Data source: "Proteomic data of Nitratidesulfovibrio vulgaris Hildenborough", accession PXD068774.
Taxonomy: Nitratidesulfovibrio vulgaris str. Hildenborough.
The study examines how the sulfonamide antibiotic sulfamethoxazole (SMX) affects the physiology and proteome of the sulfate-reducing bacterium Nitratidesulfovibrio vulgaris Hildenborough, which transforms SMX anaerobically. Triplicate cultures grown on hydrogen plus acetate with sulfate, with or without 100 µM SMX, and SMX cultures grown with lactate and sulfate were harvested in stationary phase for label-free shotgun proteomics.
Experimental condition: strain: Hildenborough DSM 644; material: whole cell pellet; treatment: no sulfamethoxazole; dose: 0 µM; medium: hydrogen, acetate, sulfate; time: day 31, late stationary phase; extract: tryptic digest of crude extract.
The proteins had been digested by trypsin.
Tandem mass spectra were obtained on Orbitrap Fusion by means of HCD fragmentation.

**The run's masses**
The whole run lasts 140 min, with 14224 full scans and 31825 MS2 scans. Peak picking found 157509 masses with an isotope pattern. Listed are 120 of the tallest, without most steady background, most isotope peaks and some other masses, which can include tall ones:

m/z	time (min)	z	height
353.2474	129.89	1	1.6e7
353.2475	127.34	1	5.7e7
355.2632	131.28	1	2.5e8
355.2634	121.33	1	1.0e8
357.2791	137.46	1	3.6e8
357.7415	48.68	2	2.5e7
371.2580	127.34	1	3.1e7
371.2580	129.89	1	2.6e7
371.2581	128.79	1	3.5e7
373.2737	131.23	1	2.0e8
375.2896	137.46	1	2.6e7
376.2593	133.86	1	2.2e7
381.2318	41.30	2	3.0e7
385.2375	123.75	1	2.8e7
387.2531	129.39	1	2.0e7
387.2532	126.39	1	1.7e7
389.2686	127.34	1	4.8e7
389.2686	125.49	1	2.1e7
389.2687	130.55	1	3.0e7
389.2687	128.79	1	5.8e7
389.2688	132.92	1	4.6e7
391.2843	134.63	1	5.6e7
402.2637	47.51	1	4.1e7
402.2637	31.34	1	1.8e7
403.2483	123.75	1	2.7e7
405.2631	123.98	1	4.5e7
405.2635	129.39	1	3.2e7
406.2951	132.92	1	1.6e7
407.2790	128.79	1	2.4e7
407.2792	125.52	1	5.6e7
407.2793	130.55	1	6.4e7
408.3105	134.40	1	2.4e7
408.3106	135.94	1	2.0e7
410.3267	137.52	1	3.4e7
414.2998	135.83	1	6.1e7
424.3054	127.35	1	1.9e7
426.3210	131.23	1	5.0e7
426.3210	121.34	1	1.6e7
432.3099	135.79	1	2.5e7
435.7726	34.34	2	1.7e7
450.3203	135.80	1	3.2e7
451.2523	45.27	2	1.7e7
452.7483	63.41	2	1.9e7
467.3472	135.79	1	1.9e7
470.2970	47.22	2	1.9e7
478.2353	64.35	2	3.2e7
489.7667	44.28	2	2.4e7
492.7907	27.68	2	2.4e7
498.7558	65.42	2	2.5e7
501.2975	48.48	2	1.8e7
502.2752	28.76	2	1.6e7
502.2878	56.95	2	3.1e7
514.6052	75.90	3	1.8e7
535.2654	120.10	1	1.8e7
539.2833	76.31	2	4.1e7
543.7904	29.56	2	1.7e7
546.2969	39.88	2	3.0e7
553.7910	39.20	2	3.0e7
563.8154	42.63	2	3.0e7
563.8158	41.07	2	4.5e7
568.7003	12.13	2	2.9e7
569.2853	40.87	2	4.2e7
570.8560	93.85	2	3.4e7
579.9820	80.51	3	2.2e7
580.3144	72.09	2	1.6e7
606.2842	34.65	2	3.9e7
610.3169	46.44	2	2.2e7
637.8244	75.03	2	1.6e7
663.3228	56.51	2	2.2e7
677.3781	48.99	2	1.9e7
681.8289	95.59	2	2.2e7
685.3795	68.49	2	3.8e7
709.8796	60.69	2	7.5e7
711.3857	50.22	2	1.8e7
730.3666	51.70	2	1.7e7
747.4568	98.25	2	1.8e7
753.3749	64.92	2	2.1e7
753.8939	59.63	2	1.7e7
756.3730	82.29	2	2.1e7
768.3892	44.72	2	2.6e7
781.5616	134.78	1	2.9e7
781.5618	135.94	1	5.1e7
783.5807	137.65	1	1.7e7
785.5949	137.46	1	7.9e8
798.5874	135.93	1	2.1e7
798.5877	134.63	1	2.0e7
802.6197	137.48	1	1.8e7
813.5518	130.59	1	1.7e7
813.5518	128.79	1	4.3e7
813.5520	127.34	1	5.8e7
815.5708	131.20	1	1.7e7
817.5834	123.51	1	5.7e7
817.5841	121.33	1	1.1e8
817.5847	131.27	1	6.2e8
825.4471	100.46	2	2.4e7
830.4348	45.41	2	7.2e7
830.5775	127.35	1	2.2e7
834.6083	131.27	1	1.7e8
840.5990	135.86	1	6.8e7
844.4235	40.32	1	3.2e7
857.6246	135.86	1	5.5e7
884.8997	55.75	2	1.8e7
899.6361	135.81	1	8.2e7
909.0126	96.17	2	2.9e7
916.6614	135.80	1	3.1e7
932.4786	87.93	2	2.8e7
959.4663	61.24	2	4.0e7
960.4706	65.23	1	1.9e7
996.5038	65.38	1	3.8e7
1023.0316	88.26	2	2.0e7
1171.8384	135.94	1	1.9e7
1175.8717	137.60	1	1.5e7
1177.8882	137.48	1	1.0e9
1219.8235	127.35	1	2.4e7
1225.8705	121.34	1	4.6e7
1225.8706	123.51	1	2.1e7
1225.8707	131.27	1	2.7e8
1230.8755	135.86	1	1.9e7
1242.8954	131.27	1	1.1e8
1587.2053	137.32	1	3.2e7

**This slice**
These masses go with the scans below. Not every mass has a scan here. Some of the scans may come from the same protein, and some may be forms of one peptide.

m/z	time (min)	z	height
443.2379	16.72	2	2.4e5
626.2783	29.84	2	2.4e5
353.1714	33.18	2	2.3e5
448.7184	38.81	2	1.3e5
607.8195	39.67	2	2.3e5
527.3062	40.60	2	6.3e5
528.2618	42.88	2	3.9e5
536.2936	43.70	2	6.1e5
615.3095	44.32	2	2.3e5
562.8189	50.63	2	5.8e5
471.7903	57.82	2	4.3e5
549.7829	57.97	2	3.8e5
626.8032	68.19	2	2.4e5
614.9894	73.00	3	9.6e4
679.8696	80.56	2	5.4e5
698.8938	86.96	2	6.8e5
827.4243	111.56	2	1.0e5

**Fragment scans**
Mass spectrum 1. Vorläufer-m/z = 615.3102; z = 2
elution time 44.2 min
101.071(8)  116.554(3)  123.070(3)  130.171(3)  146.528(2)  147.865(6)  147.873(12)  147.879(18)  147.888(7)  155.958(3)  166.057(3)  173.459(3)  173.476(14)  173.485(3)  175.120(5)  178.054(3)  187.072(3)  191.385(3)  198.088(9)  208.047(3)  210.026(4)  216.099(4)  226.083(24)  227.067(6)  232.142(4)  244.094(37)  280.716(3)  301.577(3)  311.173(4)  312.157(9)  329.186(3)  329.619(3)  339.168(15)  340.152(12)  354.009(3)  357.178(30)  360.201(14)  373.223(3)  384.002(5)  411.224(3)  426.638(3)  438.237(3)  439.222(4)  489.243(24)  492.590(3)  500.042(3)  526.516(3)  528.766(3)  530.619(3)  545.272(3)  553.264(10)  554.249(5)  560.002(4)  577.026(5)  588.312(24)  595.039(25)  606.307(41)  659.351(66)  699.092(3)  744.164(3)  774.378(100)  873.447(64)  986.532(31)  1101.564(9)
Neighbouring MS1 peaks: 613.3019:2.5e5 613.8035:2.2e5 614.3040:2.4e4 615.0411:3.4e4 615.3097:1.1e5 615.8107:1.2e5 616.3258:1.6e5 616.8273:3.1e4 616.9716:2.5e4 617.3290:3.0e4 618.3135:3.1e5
Peak identities: 175.120 -> y1 +R, 232.142 -> y2 +G, 360.201 -> y3 +Q, 489.243 -> y4 +E, 588.312 -> y5 +V, 659.351 -> y6 +A, 774.378 -> y7 +D, 873.447 -> y8 +V, 986.532 -> y9 +I, 1101.564 -> y10 +D, 244.094 -> b2 +QD, 357.178 -> b3 +I, 226.083 -> b2-H2O, 227.067 -> b2-NH3, 339.168 -> b3-H2O, 340.152 -> b3-NH3, 438.237 -> b4-H2O, 439.222 -> b4-NH3, 553.264 -> b5-H2O, 554.249 -> b5-NH3, 101.071 -> a1, 216.099 -> a2, 329.186 -> a3, 606.307 -> precursor-H2O²⁺, 187.072 -> internal DA
Candidate: QDIVDAVEQGR, probability 99%

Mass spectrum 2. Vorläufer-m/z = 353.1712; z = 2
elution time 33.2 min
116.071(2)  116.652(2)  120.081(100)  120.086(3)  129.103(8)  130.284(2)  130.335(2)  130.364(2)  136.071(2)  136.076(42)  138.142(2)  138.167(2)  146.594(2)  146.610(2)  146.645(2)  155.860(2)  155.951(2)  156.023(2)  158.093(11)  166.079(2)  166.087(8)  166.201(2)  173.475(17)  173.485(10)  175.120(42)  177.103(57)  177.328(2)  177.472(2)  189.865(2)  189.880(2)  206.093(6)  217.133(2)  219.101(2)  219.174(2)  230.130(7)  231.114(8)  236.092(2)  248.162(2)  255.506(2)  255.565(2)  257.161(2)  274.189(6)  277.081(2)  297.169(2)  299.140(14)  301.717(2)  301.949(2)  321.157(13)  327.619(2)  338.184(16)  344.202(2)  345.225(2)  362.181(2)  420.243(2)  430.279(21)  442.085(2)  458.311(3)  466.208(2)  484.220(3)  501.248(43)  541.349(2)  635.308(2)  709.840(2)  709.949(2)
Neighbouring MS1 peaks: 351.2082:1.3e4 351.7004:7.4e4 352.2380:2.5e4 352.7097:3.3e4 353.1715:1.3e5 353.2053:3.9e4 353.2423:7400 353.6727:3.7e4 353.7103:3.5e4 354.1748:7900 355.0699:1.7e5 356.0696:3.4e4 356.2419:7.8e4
Peak identities: no ion series assigned
Candidate: unidentified

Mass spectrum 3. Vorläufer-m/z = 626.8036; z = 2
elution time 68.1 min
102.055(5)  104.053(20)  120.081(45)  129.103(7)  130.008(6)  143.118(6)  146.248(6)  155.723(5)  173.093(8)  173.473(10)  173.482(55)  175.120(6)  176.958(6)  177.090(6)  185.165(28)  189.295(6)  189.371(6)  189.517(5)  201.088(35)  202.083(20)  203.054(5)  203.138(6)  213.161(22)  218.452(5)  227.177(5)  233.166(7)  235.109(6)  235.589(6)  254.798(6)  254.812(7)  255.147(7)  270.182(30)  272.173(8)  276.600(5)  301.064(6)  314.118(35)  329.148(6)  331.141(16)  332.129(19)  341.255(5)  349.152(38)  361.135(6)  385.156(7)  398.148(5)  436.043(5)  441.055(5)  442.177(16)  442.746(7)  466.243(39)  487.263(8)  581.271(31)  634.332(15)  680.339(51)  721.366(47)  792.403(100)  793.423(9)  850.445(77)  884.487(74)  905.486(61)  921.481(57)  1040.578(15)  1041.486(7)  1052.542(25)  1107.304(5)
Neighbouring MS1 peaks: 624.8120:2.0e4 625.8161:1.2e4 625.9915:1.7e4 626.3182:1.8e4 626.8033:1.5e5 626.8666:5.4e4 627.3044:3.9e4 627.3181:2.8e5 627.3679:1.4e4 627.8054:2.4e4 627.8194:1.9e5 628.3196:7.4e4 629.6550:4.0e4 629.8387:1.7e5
Peak identities: 175.120 -> y1 +R, 466.243 -> y4 +FGS, 581.271 -> y5 +D, 680.339 -> y6 +V, 793.423 -> y7 +L, 850.445 -> y8 +G, 921.481 -> y9 +A, 201.088 -> b2 +EA, 332.129 -> b3 +M, 314.118 -> b3-H2O, 385.156 -> b4-H2O, 442.177 -> b5-H2O, 102.055 -> a1, 173.093 -> a2, 270.182 -> internal GLV, 104.053 -> imm(M), 120.081 -> imm(F)
Candidate: EAMAGLVDFGSR, probability 99%
Likely interfering peptide: NSFIASFTNPR (2+, m/z 627.32): 202.083 -> b2, 272.173 -> y2, 349.152 -> b3, 487.263 -> y4, 634.332 -> y5, 721.366 -> y6, 792.403 -> y7, 905.486 -> y8

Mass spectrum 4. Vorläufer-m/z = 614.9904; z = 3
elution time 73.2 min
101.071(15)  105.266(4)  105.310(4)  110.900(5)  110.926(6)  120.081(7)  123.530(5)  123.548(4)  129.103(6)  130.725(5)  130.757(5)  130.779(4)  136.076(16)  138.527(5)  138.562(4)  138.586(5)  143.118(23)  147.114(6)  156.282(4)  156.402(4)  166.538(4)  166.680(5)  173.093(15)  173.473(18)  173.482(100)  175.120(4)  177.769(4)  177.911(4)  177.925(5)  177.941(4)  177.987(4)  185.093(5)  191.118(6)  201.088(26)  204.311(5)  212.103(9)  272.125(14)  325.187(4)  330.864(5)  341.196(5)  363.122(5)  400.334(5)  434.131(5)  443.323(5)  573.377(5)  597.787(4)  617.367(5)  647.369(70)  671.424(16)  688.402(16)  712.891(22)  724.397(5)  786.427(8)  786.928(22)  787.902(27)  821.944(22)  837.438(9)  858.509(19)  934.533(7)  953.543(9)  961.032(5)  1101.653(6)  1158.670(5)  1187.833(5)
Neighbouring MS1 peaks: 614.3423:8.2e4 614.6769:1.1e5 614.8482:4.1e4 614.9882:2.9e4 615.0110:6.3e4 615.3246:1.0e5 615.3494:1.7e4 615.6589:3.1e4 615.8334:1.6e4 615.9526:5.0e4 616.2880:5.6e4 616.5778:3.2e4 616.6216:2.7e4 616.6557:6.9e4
Peak identities: 175.120 -> y1 +R, 573.377 -> y5, 688.402 -> y6 +D, 953.543 -> y9 +PPA, 647.369 -> y12²⁺ +PSR, 712.891 -> y13²⁺ +M, 786.427 -> y14²⁺ +F, 821.944 -> y15²⁺ +A, 201.088 -> b2 +AE, 272.125 -> b3 +A, 173.093 -> a2, 341.196 -> internal PSR, 120.081 -> imm(F)
Candidate: AEAFMPSRPPADLVVSR, probability 99%

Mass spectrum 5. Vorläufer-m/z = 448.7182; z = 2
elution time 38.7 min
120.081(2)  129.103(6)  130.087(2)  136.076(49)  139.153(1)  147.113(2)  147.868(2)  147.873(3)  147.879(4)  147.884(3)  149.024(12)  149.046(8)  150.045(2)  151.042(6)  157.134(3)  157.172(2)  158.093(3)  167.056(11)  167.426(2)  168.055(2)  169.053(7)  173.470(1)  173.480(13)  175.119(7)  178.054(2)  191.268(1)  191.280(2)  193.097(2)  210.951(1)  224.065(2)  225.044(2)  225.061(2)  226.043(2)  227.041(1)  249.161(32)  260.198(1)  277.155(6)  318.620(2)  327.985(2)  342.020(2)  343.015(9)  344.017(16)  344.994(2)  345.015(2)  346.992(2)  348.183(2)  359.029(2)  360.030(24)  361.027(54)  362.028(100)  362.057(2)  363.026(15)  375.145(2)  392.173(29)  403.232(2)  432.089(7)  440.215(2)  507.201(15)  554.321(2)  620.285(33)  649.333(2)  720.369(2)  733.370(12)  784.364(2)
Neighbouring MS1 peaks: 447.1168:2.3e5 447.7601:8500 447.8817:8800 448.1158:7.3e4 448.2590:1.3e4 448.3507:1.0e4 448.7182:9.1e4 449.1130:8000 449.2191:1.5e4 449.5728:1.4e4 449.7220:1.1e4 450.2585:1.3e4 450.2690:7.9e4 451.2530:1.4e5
Peak identities: 175.119 -> y1 +R, 392.173 -> y3 +GC(cam), 507.201 -> y4 +D, 620.285 -> y5 +L, 733.370 -> y6 +L, 277.155 -> b2 +YL, 158.093 -> y1-NH3, 375.145 -> y3-NH3, 249.161 -> a2, 136.076 -> imm(Y)
Candidate: YLLDGC(cam)R, probability 99%

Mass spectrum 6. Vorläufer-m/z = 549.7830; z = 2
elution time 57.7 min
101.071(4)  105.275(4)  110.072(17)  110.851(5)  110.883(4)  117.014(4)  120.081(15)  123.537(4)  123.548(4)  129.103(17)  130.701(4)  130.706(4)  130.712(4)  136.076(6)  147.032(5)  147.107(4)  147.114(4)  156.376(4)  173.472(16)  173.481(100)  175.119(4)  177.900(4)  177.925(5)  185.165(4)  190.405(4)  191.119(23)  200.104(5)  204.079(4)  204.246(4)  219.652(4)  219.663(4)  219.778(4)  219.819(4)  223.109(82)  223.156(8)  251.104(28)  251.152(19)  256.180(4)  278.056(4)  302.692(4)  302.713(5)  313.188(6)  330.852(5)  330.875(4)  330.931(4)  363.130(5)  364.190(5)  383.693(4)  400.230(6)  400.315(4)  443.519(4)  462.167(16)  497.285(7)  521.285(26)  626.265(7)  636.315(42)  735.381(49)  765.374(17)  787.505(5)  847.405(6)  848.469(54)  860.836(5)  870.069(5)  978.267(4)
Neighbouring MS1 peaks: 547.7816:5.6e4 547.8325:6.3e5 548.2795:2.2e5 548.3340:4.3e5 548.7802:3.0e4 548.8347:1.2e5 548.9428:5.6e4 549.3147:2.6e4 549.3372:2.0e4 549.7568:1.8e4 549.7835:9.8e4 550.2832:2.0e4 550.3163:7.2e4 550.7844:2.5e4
Peak identities: 175.119 -> y1 +R, 521.285 -> y4 +QFA, 636.315 -> y5 +D, 735.381 -> y6 +V, 848.469 -> y7 +L, 251.104 -> b2 +SY, 364.190 -> b3 +L, 223.109 -> a2, 101.071 -> imm(Q), 120.081 -> imm(F), 136.076 -> imm(Y)
Candidate: SYLVDQFAR, probability 99%

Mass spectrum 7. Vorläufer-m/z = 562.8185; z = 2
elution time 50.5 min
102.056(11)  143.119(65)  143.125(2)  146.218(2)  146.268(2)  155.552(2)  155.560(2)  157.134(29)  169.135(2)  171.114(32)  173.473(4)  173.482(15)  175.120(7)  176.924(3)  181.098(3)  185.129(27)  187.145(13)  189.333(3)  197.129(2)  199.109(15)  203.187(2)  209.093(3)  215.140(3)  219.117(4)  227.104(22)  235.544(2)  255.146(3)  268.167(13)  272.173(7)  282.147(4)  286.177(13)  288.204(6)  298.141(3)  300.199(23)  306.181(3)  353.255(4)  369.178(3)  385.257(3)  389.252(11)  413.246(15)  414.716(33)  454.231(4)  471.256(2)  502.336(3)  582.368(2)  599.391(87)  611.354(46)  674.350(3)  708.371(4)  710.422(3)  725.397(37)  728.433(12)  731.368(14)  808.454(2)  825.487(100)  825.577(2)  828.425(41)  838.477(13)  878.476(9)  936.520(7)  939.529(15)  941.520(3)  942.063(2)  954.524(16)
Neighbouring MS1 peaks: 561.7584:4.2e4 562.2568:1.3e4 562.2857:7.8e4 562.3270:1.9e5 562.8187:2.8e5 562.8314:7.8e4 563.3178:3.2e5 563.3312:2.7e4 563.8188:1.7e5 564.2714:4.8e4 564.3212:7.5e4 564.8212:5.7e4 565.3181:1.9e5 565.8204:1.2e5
Peak identities: 175.120 -> y1 +R, 288.204 -> y2 +L, 389.252 -> y3 +T, 502.336 -> y4 +L, 599.391 -> y5 +P, 300.199 -> y5²⁺, 728.433 -> y6 +E, 825.487 -> y7 +P, 413.246 -> y7²⁺, 954.524 -> y8 +E, 171.114 -> b2 +GI, 582.368 -> y5-NH3, 710.422 -> y6-H2O, 808.454 -> y7-NH3, 936.520 -> y8-H2O, 282.147 -> b3-H2O, 143.119 -> a2, 187.145 -> internal LT-CO, 197.129 -> internal LT-H2O, 199.109 -> internal EP-CO, 209.093 -> internal EP-H2O, 215.140 -> internal LT, 227.104 -> internal EP, 102.056 -> imm(E)
Candidate: GIEPEPLTLR, probability 99%

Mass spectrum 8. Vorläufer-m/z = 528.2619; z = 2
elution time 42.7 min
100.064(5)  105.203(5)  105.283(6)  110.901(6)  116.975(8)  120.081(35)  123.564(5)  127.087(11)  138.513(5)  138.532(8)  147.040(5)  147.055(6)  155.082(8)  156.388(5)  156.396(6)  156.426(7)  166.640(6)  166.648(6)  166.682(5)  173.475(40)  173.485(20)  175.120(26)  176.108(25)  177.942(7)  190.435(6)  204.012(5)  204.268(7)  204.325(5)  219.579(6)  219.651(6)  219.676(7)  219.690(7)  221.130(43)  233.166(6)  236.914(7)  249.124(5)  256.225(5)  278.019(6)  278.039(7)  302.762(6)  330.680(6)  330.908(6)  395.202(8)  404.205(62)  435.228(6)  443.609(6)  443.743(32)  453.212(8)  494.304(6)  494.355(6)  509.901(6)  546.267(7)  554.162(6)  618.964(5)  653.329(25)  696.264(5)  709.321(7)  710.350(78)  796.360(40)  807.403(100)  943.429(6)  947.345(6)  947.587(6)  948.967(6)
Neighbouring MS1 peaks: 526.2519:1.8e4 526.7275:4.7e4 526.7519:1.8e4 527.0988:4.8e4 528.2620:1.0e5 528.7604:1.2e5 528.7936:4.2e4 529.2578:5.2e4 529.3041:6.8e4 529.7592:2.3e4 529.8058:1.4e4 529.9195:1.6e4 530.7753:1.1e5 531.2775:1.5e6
Peak identities: 175.120 -> y1 +R, 453.212 -> y3 +YD, 653.329 -> y5 +SL, 710.350 -> y6 +G, 807.403 -> y7 +P, 404.205 -> y7²⁺, 249.124 -> b2 +FT, 395.202 -> y7-H2O²⁺, 221.130 -> a2, 127.087 -> internal PG-CO, 155.082 -> internal PG, 120.081 -> imm(F)
Candidate: FTPGSLYDR, probability 99%

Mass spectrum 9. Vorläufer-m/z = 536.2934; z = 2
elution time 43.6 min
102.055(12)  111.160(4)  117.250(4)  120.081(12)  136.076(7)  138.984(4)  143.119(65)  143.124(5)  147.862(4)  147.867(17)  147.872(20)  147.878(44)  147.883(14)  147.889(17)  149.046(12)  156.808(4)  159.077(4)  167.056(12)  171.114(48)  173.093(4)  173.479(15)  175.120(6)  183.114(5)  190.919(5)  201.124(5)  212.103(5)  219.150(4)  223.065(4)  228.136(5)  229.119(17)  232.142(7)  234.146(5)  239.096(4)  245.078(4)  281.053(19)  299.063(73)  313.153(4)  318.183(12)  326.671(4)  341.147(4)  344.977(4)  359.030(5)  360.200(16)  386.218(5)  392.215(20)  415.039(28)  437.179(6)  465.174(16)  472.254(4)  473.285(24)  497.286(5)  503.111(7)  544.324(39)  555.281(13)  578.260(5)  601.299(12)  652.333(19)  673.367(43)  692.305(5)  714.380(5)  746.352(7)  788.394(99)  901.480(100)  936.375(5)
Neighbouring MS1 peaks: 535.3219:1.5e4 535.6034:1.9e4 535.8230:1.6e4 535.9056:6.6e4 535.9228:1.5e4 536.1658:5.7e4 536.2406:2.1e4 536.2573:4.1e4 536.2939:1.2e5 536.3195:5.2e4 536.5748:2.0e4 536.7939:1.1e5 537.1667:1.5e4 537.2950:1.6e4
Peak identities: 175.120 -> y1 +R, 232.142 -> y2 +G, 360.200 -> y3 +Q, 473.285 -> y4 +L, 544.324 -> y5 +A, 673.367 -> y6 +E, 788.394 -> y7 +D, 901.480 -> y8 +L, 171.114 -> b2 +AV, 143.119 -> a2, 201.124 -> internal LD-CO, 229.119 -> internal LD, 245.078 -> internal DE, 102.055 -> imm(E)
Candidate: AVLDEALQGR, probability 99%

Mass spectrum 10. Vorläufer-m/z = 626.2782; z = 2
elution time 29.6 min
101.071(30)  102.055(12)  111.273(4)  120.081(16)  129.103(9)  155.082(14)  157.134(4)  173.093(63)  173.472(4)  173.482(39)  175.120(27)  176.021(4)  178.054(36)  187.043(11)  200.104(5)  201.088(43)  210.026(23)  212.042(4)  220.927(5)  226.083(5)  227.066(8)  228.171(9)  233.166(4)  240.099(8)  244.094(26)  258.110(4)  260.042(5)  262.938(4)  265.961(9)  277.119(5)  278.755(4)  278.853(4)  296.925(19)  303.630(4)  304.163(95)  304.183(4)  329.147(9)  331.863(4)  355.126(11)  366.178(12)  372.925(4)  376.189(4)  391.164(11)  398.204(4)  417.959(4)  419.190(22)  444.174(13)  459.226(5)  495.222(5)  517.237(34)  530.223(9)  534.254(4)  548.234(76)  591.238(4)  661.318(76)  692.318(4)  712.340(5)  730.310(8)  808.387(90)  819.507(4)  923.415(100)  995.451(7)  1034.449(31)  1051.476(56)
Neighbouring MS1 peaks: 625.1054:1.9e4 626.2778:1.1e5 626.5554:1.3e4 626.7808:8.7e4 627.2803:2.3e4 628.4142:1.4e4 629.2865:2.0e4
Peak identities: 175.120 -> y1 +R, 304.163 -> y2 +E, 419.190 -> y3 +D, 548.234 -> y4 +E, 661.318 -> y5 +I, 808.387 -> y6 +F, 923.415 -> y7 +D, 1051.476 -> y8 +Q, 201.088 -> b2 +AE, 329.147 -> b3 +Q, 444.174 -> b4 +D, 591.238 -> b5 +F, 530.223 -> y4-H2O, 1034.449 -> y8-NH3, 517.237 -> y8-H2O²⁺, 173.093 -> a2, 240.099 -> internal EQ-H2O, 244.094 -> internal QD, 258.110 -> internal EQ, 376.189 -> internal DFI, 391.164 -> internal QDF, 101.071 -> imm(Q), 102.055 -> imm(E), 120.081 -> imm(F)
Candidate: AEQDFIEDER, probability 99%

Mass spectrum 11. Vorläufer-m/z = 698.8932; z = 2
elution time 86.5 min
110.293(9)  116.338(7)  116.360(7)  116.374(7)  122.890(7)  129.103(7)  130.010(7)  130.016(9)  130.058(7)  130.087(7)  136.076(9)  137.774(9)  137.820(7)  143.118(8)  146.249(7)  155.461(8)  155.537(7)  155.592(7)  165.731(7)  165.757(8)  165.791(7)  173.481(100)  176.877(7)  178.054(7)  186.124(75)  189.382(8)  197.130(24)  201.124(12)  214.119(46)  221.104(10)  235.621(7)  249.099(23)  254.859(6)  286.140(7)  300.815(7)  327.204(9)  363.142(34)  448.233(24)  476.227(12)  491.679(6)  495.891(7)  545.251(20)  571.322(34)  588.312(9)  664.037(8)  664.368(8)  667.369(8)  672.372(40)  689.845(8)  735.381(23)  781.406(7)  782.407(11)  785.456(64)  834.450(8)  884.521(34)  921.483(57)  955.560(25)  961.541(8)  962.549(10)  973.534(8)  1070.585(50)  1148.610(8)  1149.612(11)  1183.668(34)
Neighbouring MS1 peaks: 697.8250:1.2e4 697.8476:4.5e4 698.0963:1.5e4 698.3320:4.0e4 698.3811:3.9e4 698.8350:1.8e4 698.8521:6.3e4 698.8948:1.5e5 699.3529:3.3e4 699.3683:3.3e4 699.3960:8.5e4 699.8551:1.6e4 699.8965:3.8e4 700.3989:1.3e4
Peak identities: 571.322 -> y5, 672.372 -> y6 +T, 785.456 -> y7 +L, 884.521 -> y8 +V, 955.560 -> y9 +A, 1070.585 -> y10 +D, 1183.668 -> y11 +L, 214.119 -> b2 +NV, 327.204 -> b3 +L, 186.124 -> a2, 286.140 -> internal DAV
Candidate: NVLDAVLTPVAER, probability 99%

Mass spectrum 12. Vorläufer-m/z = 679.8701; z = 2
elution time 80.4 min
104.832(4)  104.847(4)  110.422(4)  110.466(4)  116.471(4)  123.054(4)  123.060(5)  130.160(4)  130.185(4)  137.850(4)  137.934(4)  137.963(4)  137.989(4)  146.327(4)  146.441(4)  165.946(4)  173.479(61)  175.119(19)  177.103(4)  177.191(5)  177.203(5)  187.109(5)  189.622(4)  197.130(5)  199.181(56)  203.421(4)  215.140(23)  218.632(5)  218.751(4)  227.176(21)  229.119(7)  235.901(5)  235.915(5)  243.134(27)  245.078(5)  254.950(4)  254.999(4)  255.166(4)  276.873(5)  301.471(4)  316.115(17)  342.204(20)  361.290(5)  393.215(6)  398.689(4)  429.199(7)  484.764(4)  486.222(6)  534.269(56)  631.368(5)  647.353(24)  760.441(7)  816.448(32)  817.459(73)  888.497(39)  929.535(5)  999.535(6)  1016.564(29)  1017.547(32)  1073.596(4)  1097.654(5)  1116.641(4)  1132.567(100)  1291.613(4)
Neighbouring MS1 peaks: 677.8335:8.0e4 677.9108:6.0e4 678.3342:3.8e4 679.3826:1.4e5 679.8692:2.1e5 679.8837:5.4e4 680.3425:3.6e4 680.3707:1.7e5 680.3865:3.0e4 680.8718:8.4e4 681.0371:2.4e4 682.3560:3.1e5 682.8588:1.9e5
Peak identities: 175.119 -> y1 +R, 534.269 -> y4 +PFD, 647.353 -> y5 +L, 760.441 -> y6 +L, 817.459 -> y7 +G, 888.497 -> y8 +A, 1017.547 -> y9 +E, 1132.567 -> y10 +D, 227.176 -> b2 +II, 342.204 -> b3 +D, 999.535 -> y9-H2O, 199.181 -> a2, 229.119 -> internal ID, 245.078 -> internal DE, 316.115 -> internal DEA, 429.199 -> internal IDEA
Candidate: IIDEAGLLPFDR, probability 99%
Likely interfering peptide: ELVSLGQELELK (2+, m/z 679.38): 243.134 -> b2, 631.368 -> y5, 816.448 -> y7, 929.535 -> y8, 1016.564 -> y9

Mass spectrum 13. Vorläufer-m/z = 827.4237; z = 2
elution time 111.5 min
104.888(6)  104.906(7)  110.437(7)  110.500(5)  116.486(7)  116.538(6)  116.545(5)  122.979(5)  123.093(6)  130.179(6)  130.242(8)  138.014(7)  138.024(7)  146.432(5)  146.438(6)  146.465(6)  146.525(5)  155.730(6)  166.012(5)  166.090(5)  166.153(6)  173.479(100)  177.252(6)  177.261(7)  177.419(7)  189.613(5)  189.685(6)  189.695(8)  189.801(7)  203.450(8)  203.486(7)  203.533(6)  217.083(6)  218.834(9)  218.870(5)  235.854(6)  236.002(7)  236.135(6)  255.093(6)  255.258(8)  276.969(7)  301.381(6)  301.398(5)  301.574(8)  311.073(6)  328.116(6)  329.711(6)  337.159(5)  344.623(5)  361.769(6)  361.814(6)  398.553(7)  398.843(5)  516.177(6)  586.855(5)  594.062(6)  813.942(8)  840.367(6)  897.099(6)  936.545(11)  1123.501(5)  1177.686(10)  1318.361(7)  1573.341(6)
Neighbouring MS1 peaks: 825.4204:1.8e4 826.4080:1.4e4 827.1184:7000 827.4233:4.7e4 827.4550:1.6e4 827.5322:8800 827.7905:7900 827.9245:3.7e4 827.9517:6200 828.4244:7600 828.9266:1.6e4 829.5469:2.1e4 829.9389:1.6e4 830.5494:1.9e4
Peak identities: 936.545 -> y8, 1177.686 -> y11 +GAL, 217.083 -> b2 +ES, 328.116 -> b3-H2O, 516.177 -> b5-H2O
Candidate: ESEMGALVTDFTLIK, probability 60%; or something unlisted, probability 40%

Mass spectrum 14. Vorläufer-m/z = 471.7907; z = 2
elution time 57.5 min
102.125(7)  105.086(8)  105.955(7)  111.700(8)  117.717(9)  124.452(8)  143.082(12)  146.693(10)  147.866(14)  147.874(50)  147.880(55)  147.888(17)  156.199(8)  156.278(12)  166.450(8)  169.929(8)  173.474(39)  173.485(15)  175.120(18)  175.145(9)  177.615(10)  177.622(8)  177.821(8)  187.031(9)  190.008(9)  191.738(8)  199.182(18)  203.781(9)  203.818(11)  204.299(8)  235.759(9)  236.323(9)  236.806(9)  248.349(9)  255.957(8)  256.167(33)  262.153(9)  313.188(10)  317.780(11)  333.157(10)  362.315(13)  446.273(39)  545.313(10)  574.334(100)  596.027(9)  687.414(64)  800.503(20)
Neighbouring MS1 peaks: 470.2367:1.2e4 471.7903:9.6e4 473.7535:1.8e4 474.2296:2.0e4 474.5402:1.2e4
Peak identities: 175.120 -> y1 +R, 262.153 -> y2 +S, 446.273 -> y4 +AL, 574.334 -> y5 +Q, 687.414 -> y6 +I, 800.503 -> y7 +L, 143.082 -> b2 +AA, 256.167 -> b3 +L, 313.188 -> internal IQA
Candidate: AALIQALSR, probability 99%

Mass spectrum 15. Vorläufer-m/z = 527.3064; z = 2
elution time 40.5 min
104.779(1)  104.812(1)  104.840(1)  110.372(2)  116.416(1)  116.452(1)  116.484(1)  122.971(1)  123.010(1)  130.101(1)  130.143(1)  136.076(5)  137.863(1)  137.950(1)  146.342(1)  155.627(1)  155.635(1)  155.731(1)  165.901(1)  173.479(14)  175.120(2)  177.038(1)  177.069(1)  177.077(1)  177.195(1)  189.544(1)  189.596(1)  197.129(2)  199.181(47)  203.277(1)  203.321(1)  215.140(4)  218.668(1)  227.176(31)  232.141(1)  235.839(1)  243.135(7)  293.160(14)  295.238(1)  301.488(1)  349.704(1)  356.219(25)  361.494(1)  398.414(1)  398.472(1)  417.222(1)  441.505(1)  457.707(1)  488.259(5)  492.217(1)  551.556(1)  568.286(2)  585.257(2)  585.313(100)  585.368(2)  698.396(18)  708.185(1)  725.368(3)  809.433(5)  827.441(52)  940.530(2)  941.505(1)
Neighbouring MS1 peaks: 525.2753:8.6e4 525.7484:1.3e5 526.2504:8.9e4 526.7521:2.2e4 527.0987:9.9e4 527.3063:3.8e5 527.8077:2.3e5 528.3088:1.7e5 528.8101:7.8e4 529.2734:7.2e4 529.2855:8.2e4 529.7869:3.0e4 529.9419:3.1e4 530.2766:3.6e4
Peak identities: 175.120 -> y1 +R, 232.141 -> y2 +G, 417.222 -> y4 +GQ, 488.259 -> y5 +A, 585.313 -> y6 +P, 293.160 -> y6²⁺, 698.396 -> y7 +L, 349.704 -> y7²⁺, 827.441 -> y8 +E, 940.530 -> y9 +I, 227.176 -> b2 +LI, 356.219 -> b3 +E, 568.286 -> y6-NH3, 809.433 -> y8-H2O, 199.181 -> a2, 215.140 -> internal IE-CO, 243.135 -> internal IE
Candidate: LIELPAGQGR, probability 99%

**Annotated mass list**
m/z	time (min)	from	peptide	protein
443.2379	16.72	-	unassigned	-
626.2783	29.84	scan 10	AEQDFIEDER	endopeptidase La (Q72AU7)
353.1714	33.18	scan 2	unassigned	-
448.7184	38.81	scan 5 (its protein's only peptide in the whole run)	YLLDGC(cam)R	Isoamylase N-terminal domain protein (Q72DJ1) (rests on one peptide)
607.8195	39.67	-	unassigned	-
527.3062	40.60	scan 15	LIELPAGQGR	endopeptidase La (Q72AU7)
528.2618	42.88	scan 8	FTPGSLYDR	endopeptidase La (Q72AU7)
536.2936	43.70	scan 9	AVLDEALQGR	endopeptidase La (Q72AU7)
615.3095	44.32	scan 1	QDIVDAVEQGR	endopeptidase La (Q72AU7)
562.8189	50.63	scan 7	GIEPEPLTLR	endopeptidase La (Q72AU7)
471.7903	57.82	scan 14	AALIQALSR	endopeptidase La (Q72AU7)
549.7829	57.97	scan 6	SYLVDQFAR	endopeptidase La (Q72AU7)
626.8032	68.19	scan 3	EAMAGLVDFGSR	endopeptidase La (Q72AU7)
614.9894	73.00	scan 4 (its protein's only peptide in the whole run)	AEAFMPSRPPADLVVSR	rsmG (rests on one peptide)
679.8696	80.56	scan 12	IIDEAGLLPFDR	endopeptidase La (Q72AU7)
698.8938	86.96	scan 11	NVLDAVLTPVAER	endopeptidase La (Q72AU7)
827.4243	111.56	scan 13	ESEMGALVTDFTLIK (uncertain)	endopeptidase La (Q72AU7), if the peptide is right

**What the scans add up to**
- Scans 1, 3, 6, 7, 8, 9, 10, 11, 12, 14 and 15: 11 peptides of endopeptidase La (DVU_1893, Q72AU7). These scans cover residues 104-113, 117-125, 228-237, 246-258, 415-424, 477-500, 537-546, 631-639, 738-748 and 778-786 of its 806 residues. Scan 13 may belong here too.